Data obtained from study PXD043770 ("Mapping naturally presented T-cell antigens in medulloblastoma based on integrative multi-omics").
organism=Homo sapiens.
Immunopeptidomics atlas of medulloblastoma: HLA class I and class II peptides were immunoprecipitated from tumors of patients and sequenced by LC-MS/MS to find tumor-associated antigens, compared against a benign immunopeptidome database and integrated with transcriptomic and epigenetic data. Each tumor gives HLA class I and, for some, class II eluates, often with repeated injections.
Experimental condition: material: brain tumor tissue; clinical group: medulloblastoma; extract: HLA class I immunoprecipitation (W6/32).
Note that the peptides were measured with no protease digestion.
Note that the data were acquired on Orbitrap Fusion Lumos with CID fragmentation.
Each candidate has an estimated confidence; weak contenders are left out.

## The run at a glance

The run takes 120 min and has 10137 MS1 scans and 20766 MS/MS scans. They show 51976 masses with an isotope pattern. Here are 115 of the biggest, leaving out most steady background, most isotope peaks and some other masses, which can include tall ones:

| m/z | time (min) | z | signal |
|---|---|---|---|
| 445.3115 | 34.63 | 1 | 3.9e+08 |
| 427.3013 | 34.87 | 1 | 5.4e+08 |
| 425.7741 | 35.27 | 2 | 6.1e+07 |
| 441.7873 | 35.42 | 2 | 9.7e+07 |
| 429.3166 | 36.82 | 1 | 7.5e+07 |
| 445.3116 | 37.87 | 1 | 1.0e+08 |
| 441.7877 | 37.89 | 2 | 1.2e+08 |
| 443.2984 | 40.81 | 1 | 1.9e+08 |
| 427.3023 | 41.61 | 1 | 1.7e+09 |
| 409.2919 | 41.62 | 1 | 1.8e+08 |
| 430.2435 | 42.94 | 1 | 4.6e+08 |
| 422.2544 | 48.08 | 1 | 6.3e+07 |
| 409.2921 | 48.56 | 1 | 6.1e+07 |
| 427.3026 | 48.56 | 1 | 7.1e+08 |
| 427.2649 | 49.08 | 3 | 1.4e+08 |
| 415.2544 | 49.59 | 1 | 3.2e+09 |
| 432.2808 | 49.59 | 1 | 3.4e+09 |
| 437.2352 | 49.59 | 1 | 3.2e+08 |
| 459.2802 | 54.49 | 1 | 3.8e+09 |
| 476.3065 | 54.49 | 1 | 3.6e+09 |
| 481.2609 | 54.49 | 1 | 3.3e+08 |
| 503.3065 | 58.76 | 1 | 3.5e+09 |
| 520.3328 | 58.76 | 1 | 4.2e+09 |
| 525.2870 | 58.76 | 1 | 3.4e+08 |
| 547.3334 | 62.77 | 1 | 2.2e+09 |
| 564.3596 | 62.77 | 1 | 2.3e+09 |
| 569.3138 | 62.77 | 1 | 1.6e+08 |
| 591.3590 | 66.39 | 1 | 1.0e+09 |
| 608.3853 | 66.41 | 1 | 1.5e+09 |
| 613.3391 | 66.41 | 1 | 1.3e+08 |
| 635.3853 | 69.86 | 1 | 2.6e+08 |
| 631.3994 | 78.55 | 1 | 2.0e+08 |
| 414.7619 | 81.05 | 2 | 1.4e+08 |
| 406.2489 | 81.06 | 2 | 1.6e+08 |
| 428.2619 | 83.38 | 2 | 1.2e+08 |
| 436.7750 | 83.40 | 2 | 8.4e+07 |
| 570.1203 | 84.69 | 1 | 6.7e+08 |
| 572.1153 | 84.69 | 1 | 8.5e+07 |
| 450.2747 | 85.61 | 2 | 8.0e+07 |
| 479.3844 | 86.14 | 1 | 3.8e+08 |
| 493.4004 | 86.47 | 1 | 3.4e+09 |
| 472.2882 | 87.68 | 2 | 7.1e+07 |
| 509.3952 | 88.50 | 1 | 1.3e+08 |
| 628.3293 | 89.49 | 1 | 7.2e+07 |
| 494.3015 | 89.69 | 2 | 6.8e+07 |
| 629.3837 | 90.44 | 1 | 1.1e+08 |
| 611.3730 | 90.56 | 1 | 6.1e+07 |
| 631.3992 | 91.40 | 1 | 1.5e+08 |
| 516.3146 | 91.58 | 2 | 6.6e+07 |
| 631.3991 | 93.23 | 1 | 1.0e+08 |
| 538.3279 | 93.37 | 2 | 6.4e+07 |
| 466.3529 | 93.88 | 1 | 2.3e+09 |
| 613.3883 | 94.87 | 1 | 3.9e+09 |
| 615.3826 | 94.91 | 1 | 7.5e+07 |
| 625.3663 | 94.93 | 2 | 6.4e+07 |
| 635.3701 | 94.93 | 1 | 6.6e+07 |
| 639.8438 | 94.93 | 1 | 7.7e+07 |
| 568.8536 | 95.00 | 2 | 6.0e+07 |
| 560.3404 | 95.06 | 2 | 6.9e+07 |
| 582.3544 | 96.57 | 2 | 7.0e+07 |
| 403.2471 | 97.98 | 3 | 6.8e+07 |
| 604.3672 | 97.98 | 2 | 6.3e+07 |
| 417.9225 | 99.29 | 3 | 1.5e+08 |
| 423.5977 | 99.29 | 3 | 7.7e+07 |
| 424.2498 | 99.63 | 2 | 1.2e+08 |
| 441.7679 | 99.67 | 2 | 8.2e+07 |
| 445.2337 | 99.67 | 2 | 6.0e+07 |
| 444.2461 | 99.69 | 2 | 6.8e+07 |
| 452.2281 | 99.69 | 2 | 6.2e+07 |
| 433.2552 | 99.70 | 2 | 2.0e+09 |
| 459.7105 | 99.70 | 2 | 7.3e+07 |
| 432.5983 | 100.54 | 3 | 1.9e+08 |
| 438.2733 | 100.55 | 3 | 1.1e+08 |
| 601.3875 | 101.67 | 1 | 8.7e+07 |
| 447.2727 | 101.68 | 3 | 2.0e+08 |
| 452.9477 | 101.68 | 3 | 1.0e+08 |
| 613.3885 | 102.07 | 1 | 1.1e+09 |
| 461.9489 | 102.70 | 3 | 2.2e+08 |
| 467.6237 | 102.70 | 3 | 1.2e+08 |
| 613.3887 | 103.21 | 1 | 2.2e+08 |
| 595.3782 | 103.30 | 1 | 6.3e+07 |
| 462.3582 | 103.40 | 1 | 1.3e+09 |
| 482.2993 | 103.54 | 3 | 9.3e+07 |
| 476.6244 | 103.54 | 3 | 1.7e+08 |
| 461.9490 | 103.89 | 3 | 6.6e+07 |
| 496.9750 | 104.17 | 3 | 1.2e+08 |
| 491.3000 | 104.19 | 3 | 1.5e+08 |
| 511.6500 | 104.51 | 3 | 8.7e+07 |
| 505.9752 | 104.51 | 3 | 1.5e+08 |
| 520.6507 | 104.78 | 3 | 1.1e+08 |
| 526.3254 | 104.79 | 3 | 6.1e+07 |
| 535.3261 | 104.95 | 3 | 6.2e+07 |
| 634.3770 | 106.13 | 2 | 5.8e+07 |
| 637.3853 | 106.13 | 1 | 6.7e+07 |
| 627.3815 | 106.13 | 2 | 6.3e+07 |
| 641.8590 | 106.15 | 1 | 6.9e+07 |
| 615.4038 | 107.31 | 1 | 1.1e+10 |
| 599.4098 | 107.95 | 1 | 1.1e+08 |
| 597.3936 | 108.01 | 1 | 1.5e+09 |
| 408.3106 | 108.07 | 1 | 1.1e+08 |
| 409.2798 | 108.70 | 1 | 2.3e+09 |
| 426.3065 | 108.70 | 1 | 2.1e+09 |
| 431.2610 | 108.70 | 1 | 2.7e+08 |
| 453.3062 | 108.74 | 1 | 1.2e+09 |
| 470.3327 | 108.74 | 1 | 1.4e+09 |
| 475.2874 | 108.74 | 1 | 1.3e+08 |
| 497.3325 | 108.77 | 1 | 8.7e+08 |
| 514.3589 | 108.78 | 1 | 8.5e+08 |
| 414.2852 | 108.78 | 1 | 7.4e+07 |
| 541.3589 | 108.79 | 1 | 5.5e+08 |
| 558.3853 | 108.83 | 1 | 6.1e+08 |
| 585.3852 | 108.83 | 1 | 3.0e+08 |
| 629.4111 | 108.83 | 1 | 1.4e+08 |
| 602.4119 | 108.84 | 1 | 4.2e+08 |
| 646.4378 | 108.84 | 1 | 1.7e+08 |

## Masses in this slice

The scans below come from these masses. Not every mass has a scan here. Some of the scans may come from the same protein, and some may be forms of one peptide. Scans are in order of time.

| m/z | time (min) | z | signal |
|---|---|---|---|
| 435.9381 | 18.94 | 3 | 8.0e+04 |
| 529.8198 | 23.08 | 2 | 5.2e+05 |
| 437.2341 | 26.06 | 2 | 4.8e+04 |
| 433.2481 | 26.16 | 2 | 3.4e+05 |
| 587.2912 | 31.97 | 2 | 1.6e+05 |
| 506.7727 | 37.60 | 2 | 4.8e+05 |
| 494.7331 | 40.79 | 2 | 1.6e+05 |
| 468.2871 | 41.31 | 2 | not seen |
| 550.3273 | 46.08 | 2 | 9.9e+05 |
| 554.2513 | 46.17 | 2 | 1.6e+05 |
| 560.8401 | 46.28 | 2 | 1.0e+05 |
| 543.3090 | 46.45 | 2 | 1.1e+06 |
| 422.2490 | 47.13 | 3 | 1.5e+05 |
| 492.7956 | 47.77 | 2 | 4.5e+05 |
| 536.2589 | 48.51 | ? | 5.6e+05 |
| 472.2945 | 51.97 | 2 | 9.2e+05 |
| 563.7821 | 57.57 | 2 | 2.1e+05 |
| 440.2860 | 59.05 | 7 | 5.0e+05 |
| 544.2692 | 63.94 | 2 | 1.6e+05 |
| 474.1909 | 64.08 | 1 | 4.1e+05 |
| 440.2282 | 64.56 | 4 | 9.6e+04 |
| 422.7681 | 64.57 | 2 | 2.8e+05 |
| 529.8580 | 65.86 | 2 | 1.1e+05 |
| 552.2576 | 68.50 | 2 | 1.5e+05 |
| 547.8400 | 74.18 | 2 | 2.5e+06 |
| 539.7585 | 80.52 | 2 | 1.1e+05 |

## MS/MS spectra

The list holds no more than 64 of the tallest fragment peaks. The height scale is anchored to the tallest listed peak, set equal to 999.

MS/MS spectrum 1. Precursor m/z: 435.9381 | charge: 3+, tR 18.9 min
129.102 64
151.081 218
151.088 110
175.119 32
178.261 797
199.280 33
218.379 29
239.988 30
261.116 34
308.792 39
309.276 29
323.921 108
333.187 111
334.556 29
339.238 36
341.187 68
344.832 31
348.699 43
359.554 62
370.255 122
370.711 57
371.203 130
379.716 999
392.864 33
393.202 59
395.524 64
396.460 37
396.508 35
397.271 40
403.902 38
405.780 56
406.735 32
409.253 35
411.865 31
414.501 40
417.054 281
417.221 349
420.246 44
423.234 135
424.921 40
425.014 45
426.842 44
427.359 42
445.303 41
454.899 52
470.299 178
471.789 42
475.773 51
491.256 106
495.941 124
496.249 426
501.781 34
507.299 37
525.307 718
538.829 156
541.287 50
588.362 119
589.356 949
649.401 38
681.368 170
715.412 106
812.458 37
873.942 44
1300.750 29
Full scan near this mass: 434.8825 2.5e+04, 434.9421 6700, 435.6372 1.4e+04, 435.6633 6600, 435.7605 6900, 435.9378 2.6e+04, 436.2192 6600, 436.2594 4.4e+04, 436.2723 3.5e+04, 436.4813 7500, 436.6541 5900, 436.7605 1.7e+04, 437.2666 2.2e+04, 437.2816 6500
Annotated peaks:
129.102	b2++
175.119	y1+
333.187	y3+
339.238	b3-NH3+
341.187	y6++
397.271	b8-NH3++
405.780	b8++
475.773	y9++
496.249	y4+
525.307	y10++
589.356	y11++
681.368	y6+
Top hit: KKVGIVGKYGTR (confidence 99%)

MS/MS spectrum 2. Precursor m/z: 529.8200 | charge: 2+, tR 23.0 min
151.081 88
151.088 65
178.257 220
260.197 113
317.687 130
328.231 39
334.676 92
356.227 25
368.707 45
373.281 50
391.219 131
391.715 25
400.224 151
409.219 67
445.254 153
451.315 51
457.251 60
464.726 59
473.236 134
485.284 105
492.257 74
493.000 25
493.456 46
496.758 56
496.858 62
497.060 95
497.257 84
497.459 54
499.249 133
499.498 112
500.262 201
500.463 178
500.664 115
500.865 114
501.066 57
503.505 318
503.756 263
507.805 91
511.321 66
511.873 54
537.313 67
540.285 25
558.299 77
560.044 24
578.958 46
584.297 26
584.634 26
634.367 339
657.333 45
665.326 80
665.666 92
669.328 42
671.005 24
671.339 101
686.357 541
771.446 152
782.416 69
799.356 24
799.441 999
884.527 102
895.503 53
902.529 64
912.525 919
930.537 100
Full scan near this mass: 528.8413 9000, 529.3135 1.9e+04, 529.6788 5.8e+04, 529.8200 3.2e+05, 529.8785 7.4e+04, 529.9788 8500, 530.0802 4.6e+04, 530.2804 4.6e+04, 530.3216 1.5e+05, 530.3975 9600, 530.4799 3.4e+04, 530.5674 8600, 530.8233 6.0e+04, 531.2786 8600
Annotated peaks:
260.197	y2+
334.676	b6-H2O++
373.281	y3+
391.219	b7-H2O++
391.715	b7-NH3++
400.224	b7++
457.251	b4+
540.285	b5-H2O+
558.299	b5+
669.328	b6-NH3+
686.357	b6+
771.446	a7+
782.416	b7-NH3+
799.441	b7+
884.527	y8-H2O+
895.503	b8-NH3+
902.529	y8+
912.525	b8+
Top hit: RQTATQLLK (confidence 99%)

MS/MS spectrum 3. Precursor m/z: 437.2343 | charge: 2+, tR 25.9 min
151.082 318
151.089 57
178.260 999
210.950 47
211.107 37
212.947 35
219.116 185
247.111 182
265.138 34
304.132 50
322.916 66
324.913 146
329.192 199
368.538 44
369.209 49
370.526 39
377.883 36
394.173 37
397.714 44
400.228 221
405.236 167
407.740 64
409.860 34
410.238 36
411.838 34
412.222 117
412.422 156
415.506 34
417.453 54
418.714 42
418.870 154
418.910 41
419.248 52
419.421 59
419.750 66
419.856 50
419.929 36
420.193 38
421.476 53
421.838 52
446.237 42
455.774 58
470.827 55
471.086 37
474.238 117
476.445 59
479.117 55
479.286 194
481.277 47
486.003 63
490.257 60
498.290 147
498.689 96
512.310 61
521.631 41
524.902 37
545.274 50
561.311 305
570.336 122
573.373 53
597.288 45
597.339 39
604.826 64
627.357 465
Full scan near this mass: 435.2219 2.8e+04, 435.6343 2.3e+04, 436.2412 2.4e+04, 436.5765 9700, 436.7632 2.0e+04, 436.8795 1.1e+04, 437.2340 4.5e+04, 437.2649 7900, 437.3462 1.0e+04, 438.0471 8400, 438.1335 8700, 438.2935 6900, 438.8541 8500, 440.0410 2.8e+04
Annotated peaks:
219.116	a2+
247.111	b2+
304.132	b3+
329.192	y3+
400.228	y4+
405.236	precursor-CH4SO++
410.238	b5-CH4SO+
474.238	b5+
481.277	b6-CH4SO+
545.274	b6+
570.336	y6+
627.357	y7+
Top hit: M[+15.9949]VGGLAPGR (confidence 99%)

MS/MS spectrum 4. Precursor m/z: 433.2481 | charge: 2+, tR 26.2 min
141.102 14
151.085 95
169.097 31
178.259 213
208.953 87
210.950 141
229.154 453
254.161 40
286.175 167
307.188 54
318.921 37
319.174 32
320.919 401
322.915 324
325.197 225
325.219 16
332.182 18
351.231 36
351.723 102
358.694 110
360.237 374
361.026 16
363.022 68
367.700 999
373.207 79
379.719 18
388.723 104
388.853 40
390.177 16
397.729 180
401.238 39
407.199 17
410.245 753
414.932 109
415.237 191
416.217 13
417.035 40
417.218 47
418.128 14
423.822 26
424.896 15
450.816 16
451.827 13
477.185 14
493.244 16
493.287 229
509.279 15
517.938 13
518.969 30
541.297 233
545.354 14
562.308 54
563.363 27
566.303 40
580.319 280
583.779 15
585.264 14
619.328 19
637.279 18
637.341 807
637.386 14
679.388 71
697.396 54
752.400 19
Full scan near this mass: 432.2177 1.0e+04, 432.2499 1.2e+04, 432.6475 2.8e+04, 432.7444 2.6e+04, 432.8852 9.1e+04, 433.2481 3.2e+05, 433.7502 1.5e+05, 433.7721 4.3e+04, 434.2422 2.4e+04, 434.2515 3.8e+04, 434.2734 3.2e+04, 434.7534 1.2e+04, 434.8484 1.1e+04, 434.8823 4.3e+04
Annotated peaks:
141.102	a2+
151.085	b2-H2O+
169.097	b2+
229.154	y2+
254.161	internal PR
286.175	y3+
307.188	b3-H2O+
319.174	b7++
325.197	b3+
358.694	b8-H2O++
367.700	b8++
373.207	y4+
388.723	y8-H2O++
397.729	y8++
493.287	b5+
509.279	internal PRPAS
541.297	y6+
562.308	b6-H2O+
566.303	internal PRPASG
580.319	b6+
619.328	b7-H2O+
637.341	b7+
679.388	y7-H2O+
697.396	y7+
Top hit: APRPASGPI (confidence 99%)

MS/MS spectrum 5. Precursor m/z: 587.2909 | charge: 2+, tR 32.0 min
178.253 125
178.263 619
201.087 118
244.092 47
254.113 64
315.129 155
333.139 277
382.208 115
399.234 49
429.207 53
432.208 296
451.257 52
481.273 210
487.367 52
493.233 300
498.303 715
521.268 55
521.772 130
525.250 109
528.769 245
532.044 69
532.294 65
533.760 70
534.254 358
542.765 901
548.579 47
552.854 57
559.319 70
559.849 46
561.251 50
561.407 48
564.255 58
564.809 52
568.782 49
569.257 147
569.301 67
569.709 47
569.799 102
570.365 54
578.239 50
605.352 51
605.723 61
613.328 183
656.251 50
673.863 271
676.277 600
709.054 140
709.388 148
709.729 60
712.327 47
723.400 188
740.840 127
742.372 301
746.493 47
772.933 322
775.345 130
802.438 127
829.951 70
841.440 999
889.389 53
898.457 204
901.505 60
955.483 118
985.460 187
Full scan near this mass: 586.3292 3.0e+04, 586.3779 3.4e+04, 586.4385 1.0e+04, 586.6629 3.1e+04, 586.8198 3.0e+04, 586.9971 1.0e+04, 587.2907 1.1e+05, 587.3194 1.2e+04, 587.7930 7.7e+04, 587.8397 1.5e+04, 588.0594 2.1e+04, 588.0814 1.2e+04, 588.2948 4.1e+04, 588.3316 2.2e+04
Annotated peaks:
201.087	y2-H2O+
244.092	internal GGE
315.129	y4-H2O+
333.139	y4+
382.208	b4-NH3+
399.234	b4+
432.208	y5+
481.273	b5-NH3+
498.303	b5+
533.760	b11-H2O++
534.254	b11-NH3++
542.765	b11++
561.251	y6+
613.328	b6+
676.277	y7+
742.372	b7+
775.345	y8+
841.440	b8+
889.389	y9+
898.457	b9+
955.483	b10+
Top hit: GKVNVDEVGGEA (confidence 99%)

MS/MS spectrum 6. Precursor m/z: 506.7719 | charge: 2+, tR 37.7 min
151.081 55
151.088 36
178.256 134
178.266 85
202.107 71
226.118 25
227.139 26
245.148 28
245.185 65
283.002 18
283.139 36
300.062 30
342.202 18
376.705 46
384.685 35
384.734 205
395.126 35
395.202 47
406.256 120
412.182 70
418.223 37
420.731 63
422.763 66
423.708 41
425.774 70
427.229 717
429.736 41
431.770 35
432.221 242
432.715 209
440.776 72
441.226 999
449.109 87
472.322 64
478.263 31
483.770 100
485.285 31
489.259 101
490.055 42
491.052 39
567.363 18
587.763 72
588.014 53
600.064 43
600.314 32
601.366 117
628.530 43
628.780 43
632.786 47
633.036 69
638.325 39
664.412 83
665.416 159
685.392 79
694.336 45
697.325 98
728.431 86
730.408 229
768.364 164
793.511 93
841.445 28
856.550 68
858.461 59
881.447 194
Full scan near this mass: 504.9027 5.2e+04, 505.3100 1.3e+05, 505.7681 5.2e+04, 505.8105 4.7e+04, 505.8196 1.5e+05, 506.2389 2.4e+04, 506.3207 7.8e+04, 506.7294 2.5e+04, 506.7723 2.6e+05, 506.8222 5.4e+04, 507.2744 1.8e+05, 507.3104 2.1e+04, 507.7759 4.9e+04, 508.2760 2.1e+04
Annotated peaks:
226.118	internal PQ
245.185	y2+
283.139	b3+
384.685	b7++
412.182	b4+
420.731	y7-H2O++
429.736	y7++
432.221	b8-H2O++
432.715	b8-NH3++
441.226	b8++
472.322	y4+
478.263	y8++
601.366	y5+
697.325	b6+
730.408	y6+
768.364	b7+
841.445	y7-NH3+
858.461	y7+
881.447	b8+
Top hit: GPQEERALL (confidence 90%)

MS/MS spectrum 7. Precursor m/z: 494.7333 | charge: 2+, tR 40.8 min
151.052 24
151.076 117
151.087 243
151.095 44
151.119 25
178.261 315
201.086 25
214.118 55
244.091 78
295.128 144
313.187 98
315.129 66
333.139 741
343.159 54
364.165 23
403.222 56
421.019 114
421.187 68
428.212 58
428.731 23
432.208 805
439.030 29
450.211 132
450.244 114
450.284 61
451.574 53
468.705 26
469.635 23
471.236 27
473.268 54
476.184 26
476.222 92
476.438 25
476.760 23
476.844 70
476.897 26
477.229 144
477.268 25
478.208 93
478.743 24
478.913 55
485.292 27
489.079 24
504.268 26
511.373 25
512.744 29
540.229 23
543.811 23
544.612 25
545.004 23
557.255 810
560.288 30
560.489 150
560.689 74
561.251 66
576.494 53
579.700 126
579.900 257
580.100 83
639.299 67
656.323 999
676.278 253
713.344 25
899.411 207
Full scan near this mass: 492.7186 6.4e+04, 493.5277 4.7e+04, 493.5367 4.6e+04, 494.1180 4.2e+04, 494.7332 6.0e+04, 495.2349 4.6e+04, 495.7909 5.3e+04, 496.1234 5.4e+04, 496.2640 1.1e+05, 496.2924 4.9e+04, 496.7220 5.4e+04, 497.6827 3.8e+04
Against scan 5, the neutral mass is about 185.12 Da lighter. The peaks in common include scan 5's y4+, y5+, y6+ and y7+. Shifted by that mass: scan 5's b4+ to 214.118 (b2+ here), b5+ to 313.187 (b3+ here), b6+ to 428.212 (b4+ here), b7+ to 557.255 (b5+ here), b8+ to 656.323 (b6+ here).
Annotated peaks:
201.086	y2-H2O+
214.118	b2+
244.091	internal GGE
313.187	b3+
315.129	y4-H2O+
333.139	y4+
343.159	internal EVGG
428.212	b4+
432.208	y5+
540.229	b5-NH3+
557.255	b5+
561.251	y6+
639.299	b6-NH3+
656.323	b6+
676.278	y7+
713.344	b7+
899.411	b9+
Top hit: VNVDEVGGEA (confidence 99%)

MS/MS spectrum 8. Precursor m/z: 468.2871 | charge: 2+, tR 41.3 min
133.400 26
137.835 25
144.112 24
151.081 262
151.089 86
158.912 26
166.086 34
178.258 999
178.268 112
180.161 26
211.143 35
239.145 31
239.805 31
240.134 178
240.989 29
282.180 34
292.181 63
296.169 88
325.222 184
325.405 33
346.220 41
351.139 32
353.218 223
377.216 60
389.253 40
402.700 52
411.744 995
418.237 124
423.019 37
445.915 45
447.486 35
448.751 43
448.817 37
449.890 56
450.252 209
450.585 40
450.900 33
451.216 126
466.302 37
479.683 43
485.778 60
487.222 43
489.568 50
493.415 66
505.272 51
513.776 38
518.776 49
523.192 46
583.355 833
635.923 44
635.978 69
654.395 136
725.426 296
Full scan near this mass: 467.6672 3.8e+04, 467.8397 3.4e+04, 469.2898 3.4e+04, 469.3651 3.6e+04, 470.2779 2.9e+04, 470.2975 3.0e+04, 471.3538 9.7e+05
Annotated peaks:
211.143	b2+
282.180	b3+
389.253	y3+
411.744	y8++
654.395	y6+
725.426	y7+
Top hit: LPAPPARTL (confidence 30%); LPAALLQPN-[-0.9840] (confidence 25%)
More than one sequence is compatible with the scan.

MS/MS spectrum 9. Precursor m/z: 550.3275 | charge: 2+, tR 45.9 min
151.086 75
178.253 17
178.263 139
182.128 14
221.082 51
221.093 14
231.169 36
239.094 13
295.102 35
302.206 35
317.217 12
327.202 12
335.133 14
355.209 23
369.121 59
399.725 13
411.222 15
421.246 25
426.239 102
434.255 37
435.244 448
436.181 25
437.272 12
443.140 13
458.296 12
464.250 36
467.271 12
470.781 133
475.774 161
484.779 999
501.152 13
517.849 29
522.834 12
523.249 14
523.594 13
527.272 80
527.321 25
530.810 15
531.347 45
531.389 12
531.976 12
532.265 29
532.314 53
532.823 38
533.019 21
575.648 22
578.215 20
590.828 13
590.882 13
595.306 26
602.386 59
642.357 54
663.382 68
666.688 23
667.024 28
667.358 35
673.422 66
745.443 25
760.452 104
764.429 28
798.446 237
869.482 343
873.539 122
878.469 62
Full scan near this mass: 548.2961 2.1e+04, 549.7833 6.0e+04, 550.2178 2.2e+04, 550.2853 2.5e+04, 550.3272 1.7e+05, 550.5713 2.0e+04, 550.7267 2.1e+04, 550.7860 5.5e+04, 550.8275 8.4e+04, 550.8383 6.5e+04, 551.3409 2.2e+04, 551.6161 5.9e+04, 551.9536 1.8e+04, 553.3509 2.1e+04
Annotated peaks:
231.169	y2+
302.206	y3+
327.202	internal VGVA
355.209	b3+
399.725	b8++
426.239	b9-H2O++
435.244	b9++
458.296	y5+
475.774	b10-H2O++
484.779	b10++
642.357	b6+
745.443	y8+
798.446	b8+
869.482	b9+
Top hit: TPRSTVGVAVL (confidence 99%)

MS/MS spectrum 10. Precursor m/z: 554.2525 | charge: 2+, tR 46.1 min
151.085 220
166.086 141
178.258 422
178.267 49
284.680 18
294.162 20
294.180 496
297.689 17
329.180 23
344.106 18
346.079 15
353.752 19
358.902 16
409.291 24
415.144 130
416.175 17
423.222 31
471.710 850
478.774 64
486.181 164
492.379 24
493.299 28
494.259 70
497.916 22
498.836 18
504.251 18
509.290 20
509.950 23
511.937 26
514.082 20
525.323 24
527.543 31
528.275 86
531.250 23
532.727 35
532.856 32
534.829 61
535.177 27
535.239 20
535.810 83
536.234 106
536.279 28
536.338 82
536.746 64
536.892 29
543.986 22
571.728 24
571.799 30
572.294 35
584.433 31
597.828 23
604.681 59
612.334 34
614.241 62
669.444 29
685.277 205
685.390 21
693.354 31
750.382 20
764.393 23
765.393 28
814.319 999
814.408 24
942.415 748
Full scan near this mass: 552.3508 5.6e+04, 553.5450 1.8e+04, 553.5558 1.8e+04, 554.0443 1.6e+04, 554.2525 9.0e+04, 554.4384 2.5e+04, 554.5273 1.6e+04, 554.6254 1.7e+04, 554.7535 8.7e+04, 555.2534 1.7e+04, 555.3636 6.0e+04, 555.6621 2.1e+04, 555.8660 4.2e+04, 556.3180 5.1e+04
Annotated peaks:
166.086	y1+
294.180	y2+
329.180	internal AEK
344.106	b3+
415.144	b4+
423.222	y3+
471.710	b9++
486.181	b5+
494.259	y4+
614.241	b6+
685.277	b7+
693.354	y6+
764.393	y7+
814.319	b8+
942.415	b9+
Top hit: [+42.0106]-GEDAAQAEKF (confidence 99%)

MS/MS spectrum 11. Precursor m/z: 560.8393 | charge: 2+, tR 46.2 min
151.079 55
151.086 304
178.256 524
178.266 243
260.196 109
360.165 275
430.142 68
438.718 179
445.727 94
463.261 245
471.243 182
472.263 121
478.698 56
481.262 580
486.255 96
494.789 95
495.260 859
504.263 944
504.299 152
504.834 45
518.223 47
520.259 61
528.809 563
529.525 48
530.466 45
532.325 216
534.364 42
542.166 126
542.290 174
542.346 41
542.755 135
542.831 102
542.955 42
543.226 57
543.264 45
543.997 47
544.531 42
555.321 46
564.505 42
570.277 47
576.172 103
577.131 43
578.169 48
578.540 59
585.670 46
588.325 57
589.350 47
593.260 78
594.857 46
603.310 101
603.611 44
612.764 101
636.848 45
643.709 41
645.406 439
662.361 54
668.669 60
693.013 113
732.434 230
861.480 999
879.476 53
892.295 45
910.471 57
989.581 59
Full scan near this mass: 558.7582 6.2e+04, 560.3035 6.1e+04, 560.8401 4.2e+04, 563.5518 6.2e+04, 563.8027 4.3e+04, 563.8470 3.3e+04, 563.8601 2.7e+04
Annotated peaks:
260.196	y2+
532.325	b4+
589.350	y5+
645.406	b5+
732.434	b6+
861.480	b7+
989.581	b8+
Top hit: RYLVISEKL (confidence 99%)

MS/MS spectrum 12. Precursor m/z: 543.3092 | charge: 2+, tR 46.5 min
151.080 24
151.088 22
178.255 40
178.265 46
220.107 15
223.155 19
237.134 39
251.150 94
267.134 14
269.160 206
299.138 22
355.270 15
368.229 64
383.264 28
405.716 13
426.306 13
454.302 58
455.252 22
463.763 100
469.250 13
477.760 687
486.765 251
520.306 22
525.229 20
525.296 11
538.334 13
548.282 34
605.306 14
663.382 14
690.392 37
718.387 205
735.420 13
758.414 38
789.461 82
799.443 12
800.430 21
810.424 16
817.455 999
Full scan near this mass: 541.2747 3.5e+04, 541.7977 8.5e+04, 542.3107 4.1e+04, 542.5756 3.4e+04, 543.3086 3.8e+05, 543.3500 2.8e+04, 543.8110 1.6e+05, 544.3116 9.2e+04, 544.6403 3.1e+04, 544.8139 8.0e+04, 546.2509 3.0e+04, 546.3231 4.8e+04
Annotated peaks:
237.134	internal VH
251.150	y2-H2O+
269.160	y2+
368.229	y3+
469.250	b8-NH3++
477.760	b8++
538.334	y5+
548.282	b4+
605.306	b5+
690.392	a6+
718.387	b6+
789.461	a7+
799.443	b7-H2O+
800.430	b7-NH3+
817.455	b7+
Top hit: RYVEGIVHL (confidence 99%)

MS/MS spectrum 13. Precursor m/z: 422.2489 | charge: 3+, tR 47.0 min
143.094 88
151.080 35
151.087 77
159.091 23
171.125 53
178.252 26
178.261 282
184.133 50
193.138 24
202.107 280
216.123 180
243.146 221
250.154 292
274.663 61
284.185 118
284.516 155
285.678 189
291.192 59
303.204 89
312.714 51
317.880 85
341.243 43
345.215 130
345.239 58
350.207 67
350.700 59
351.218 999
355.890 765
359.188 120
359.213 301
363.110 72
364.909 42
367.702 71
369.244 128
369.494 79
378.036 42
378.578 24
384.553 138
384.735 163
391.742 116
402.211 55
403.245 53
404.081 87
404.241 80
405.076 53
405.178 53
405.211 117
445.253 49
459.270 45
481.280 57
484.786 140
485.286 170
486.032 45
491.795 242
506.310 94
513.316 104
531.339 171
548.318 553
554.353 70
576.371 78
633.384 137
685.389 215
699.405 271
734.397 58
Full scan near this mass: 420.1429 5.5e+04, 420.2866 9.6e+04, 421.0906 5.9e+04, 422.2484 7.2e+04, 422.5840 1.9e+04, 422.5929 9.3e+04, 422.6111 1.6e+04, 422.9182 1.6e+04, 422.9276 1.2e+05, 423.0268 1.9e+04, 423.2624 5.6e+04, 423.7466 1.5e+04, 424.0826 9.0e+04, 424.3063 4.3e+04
Annotated peaks:
159.091	imm. W
274.663	y4++
350.207	b5-H2O++
350.700	b5-NH3++
359.188	y5-NH3++
359.213	b5++
367.702	y5++
403.245	b3+
481.280	y7++
531.339	b4+
548.318	y4+
699.405	b5-H2O+
734.397	y5+
Top hit: RFVKWPRYI (confidence 99%)

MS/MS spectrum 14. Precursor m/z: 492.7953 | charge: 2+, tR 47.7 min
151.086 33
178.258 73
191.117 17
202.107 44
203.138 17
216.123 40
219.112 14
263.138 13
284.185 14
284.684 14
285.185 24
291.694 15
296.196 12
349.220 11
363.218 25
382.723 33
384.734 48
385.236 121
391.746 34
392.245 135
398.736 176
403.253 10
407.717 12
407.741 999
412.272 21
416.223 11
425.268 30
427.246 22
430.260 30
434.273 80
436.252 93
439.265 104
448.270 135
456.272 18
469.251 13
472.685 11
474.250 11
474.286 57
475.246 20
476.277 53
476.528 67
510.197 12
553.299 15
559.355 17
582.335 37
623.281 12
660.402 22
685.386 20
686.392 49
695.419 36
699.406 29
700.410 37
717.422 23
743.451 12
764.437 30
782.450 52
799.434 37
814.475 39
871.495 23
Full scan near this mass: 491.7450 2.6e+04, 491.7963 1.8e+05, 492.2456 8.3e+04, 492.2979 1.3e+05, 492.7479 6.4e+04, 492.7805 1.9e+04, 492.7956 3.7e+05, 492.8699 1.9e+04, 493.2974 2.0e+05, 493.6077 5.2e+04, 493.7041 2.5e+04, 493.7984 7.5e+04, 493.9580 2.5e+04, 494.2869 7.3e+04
Annotated peaks:
203.138	y2+
382.723	b8-H2O++
398.736	y8-H2O++
403.253	y4+
407.741	y8++
427.246	y9-H2O++
436.252	y9++
439.265	b9-H2O++
448.270	b9++
559.355	y5+
582.335	b6+
660.402	y6+
695.419	b7+
699.406	y7-H2O+
717.422	y7+
764.437	b8-H2O+
782.450	b8+
814.475	y8+
871.495	y9+
Top hit: LGPGTRLSLA (confidence 99%)

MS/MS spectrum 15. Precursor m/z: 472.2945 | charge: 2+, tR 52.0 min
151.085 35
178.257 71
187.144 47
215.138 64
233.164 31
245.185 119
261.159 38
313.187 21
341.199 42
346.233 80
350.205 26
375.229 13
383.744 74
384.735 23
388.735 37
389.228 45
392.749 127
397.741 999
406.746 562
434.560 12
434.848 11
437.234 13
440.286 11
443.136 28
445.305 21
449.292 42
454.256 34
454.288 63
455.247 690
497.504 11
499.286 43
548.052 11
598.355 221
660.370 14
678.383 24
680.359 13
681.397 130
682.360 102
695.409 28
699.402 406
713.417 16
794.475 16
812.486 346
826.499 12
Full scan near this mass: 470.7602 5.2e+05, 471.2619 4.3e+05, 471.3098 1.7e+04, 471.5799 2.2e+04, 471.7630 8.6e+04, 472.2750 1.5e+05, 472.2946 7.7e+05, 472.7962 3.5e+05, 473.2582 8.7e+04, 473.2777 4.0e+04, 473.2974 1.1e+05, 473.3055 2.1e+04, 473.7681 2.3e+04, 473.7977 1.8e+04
Annotated peaks:
187.144	internal TL-CO
215.138	internal TL
245.185	y2+
313.187	b3+
341.199	b7-H2O++
346.233	y3+
350.205	b7++
397.741	b8-H2O++
406.746	b8++
445.305	y4+
499.286	b5+
598.355	b6+
681.397	b7-H2O+
699.402	b7+
794.475	b8-H2O+
812.486	b8+
Top hit: SPKSVVTLL (confidence 99%)

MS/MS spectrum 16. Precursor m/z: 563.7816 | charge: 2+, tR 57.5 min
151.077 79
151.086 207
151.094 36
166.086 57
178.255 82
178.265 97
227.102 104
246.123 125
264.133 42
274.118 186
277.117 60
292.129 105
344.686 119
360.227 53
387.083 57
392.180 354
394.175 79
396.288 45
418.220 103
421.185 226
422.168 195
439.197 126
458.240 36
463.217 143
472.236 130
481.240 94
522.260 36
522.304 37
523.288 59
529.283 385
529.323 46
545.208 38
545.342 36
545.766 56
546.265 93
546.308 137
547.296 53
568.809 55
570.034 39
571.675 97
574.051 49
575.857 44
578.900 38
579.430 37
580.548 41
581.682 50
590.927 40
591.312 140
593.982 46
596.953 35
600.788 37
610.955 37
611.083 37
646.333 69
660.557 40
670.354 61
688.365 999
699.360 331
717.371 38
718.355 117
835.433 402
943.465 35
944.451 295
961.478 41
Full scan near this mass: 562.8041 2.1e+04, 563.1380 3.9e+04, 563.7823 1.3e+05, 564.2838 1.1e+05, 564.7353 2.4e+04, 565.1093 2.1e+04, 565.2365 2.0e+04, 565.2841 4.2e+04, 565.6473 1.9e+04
Annotated peaks:
166.086	y1+
227.102	internal PE
264.133	a2+
274.118	b2-H2O+
277.117	y2-H2O+
292.129	b2+
344.686	y6++
392.180	y3+
418.220	y7++
421.185	b3-H2O+
422.168	b3-NH3+
439.197	b3+
463.217	y4+
472.236	b8-H2O++
481.240	b8++
523.288	internal PKAPE
591.312	y5+
646.333	b5-H2O+
670.354	y6-H2O+
688.365	y6+
717.371	b6-H2O+
718.355	b6-NH3+
835.433	y7+
943.465	b8-H2O+
944.451	b8-NH3+
961.478	b8+
Top hit: QYFPKAPEF (confidence 99%)

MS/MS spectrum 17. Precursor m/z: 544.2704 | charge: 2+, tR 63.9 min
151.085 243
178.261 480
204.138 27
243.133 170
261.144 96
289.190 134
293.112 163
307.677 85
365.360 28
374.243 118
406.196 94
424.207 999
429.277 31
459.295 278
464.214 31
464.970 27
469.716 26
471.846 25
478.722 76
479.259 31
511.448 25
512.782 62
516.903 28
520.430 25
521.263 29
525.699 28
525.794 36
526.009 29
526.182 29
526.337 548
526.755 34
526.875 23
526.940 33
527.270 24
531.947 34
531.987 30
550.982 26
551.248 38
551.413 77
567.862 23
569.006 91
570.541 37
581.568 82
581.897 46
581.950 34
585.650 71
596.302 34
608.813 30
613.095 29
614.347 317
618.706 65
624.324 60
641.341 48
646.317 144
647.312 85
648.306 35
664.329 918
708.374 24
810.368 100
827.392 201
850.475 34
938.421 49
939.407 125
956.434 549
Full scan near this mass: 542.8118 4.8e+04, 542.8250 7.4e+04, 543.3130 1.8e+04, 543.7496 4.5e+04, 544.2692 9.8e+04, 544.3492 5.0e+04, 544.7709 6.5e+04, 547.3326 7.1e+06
Annotated peaks:
243.133	y2-H2O+
261.144	y2+
293.112	internal YE
406.196	y3-H2O+
424.207	y3+
464.214	b4+
551.248	b5+
624.324	y5+
646.317	b6-H2O+
664.329	b6+
810.368	b7-NH3+
827.392	b7+
938.421	b8-H2O+
939.407	b8-NH3+
956.434	b8+
Top hit: VYSNSIYEL (confidence 99%)

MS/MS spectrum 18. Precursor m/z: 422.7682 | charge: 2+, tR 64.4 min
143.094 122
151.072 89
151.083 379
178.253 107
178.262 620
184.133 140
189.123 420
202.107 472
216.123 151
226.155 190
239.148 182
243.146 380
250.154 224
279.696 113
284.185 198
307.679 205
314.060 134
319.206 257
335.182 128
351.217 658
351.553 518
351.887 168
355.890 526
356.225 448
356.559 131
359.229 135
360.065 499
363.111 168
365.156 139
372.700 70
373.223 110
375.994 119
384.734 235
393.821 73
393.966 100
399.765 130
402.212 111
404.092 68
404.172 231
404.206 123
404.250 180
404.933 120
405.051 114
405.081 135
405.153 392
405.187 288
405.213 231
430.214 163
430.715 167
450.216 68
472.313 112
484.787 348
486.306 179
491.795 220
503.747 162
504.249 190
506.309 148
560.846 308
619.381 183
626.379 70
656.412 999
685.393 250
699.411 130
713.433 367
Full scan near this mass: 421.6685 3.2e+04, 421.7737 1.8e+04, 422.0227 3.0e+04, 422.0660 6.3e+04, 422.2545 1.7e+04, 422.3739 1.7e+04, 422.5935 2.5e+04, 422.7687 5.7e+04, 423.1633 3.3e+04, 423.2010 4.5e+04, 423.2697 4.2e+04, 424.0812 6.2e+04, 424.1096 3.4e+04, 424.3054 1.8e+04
Annotated peaks:
189.123	y2+
226.155	b2+
359.229	y4+
373.223	b3+
472.313	y5+
486.306	b4+
619.381	y6+
656.412	b6+
713.433	b7+
Top hit: KPFLGIGL (confidence 90%); KPFLGLLG (confidence 5%)
More than one sequence is compatible with the scan.

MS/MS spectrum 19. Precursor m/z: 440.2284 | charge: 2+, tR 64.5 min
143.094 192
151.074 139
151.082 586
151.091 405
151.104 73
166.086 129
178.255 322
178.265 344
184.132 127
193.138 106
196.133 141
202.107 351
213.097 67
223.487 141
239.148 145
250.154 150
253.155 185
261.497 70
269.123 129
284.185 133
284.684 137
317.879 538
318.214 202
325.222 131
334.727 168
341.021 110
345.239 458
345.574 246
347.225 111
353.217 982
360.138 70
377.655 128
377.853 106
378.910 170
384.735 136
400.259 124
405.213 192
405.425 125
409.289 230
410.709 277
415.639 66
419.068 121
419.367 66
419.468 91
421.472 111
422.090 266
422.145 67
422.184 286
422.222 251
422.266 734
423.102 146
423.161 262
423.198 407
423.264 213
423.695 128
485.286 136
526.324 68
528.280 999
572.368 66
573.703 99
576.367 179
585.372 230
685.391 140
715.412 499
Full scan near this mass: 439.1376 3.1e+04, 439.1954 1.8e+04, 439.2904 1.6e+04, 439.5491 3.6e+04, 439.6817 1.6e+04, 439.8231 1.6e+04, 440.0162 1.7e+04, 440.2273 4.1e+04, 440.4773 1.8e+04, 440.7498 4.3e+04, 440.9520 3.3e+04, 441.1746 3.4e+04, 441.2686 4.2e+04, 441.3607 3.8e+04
Annotated peaks: -
Top hit: not identified

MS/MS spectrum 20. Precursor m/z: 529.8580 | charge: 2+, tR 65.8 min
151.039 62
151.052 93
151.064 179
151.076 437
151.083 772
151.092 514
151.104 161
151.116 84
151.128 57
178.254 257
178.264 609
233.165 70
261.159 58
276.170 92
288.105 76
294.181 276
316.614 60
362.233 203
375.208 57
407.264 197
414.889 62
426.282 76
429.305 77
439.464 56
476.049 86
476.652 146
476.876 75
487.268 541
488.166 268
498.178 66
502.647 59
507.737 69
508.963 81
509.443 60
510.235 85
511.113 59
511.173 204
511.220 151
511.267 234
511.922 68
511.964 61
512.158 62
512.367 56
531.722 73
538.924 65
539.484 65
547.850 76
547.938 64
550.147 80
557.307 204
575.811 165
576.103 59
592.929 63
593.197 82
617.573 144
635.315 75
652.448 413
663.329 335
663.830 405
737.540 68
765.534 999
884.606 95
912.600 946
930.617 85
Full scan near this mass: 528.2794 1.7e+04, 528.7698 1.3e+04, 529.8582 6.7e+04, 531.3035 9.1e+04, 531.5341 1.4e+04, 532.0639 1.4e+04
Annotated peaks:
276.170	y2-H2O+
294.181	y2+
407.264	y3+
426.282	b4+
652.448	b6+
737.540	a7+
765.534	b7+
884.606	a8+
912.600	b8+
Top hit: GVLRLLLFK (confidence 99%)

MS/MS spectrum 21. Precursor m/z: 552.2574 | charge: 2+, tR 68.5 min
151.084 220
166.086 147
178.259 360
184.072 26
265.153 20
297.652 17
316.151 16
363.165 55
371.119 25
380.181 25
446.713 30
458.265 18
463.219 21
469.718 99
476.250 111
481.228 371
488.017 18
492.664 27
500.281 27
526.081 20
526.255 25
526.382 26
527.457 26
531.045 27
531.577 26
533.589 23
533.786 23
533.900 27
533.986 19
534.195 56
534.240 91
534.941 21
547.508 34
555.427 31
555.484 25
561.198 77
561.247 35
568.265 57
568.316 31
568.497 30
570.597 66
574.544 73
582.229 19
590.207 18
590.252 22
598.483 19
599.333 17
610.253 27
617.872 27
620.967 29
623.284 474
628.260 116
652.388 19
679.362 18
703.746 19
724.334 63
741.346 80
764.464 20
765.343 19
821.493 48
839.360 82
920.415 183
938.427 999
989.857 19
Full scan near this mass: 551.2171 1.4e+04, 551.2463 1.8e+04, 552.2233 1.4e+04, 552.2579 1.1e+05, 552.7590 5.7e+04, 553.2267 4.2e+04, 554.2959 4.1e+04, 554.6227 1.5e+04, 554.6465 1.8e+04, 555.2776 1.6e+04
Annotated peaks:
166.086	y1+
265.153	y2+
316.151	internal TDV
363.165	b3+
380.181	y3+
463.219	y4-H2O+
476.250	b4+
481.228	y4+
610.253	y5-H2O+
623.284	b5+
628.260	y5+
724.334	b6+
741.346	y6+
839.360	b7+
920.415	b8-H2O+
938.427	b8+
Top hit: AYQLM[+15.9949]TDVF (confidence 99%)

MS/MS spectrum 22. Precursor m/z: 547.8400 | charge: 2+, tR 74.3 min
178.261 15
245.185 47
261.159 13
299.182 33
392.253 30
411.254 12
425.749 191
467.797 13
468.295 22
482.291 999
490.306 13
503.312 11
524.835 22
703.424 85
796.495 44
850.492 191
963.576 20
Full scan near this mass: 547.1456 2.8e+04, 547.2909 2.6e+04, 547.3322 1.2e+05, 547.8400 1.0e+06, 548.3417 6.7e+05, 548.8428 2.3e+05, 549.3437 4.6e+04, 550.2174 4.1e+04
Annotated peaks:
245.185	y2+
261.159	internal LF
299.182	b3+
392.253	y3+
425.749	b8++
482.291	b9++
703.424	b7+
796.495	y7+
850.492	b8+
963.576	b9+
Top hit: RAAPPPLFLL (confidence 90%)

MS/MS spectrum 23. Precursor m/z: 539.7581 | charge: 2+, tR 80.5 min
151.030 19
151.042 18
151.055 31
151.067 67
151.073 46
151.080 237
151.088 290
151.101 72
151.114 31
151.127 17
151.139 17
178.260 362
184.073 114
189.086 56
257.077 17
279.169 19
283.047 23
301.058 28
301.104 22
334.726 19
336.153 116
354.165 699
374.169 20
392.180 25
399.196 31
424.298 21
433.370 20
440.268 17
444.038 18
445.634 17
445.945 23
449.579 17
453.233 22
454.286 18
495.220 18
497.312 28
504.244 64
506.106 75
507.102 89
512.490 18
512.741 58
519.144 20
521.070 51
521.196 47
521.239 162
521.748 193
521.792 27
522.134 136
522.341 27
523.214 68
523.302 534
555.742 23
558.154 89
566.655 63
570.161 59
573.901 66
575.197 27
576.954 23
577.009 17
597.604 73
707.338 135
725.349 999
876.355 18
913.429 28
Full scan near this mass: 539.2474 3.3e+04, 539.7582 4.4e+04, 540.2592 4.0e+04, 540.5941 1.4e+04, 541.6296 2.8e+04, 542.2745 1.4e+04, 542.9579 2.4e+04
Annotated peaks:
336.153	y3-H2O+
354.165	y3+
374.169	b3-H2O+
392.180	b3+
453.233	y4+
521.239	b4-H2O+
707.338	b6-H2O+
725.349	b6+
913.429	b8+
Top hit: EYVFSVSTF (confidence 99%)

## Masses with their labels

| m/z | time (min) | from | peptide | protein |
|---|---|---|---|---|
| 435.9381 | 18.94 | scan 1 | KKVGIVGKYGTR | RPL37A |
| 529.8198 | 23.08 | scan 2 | RQTATQLLK | RPL7A |
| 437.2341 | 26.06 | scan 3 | M[+15.9949]VGGLAPGR | GFAP |
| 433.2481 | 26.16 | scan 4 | APRPASGPI | RPL13 |
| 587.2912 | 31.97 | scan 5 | GKVNVDEVGGEA | HBB (or a close relative) |
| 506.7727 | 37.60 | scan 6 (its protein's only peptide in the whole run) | GPQEERALL | RILP (rests on one peptide) |
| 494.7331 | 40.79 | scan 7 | VNVDEVGGEA | HBB (or a close relative) |
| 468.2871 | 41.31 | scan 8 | LPAPPARTL (only a guess) | - |
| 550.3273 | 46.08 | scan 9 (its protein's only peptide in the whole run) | TPRSTVGVAVL | KLHL5 (rests on one peptide) |
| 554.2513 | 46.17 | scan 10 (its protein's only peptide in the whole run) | [+42.0106]-GEDAAQAEKF | CAVIN2 (rests on one peptide) |
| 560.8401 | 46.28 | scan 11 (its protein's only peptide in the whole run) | RYLVISEKL | LRRC42 (rests on one peptide) |
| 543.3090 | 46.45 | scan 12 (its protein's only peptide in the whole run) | RYVEGIVHL | ALOX12 (rests on one peptide) |
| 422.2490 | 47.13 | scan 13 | RFVKWPRYI | RPL7A |
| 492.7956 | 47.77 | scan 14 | LGPGTRLSLA | GFAP |
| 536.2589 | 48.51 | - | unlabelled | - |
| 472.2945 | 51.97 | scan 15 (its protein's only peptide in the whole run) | SPKSVVTLL | BANK1 (rests on one peptide) |
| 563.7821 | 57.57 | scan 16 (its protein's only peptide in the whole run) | QYFPKAPEF | USP48 (rests on one peptide) |
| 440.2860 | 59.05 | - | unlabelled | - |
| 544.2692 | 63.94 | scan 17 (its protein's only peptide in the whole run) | VYSNSIYEL | STING1 (rests on one peptide) |
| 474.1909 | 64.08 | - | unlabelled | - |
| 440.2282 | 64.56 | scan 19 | unlabelled | - |
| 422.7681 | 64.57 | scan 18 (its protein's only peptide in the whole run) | KPFLGIGL | KPNB1 (rests on one peptide) |
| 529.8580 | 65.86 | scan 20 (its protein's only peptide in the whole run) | GVLRLLLFK | PTCRA (rests on one peptide) |
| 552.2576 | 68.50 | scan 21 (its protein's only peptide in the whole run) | AYQLM[+15.9949]TDVF | PUM2 (rests on one peptide) |
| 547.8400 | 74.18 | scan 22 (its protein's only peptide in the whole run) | RAAPPPLFLL | CTSA (rests on one peptide) |
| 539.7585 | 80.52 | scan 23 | EYVFSVSTF | COL6A3 |

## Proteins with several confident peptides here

- Scans 2 and 13: 2 peptides of Large ribosomal subunit protein eL8 (RPL7A, P62424). These scans cover residues 53-61 and 89-97 of its 266 residues.
- Scans 3 and 14: 2 peptides of Glial fibrillary acidic protein (GFAP, P14136). These scans cover residues 21-29 and 31-40 of its 432 residues.
- Scans 5 and 7: 2 peptides of Hemoglobin subunit beta (HBB, P68871). These scans cover residues 17-28 of its 147 residues.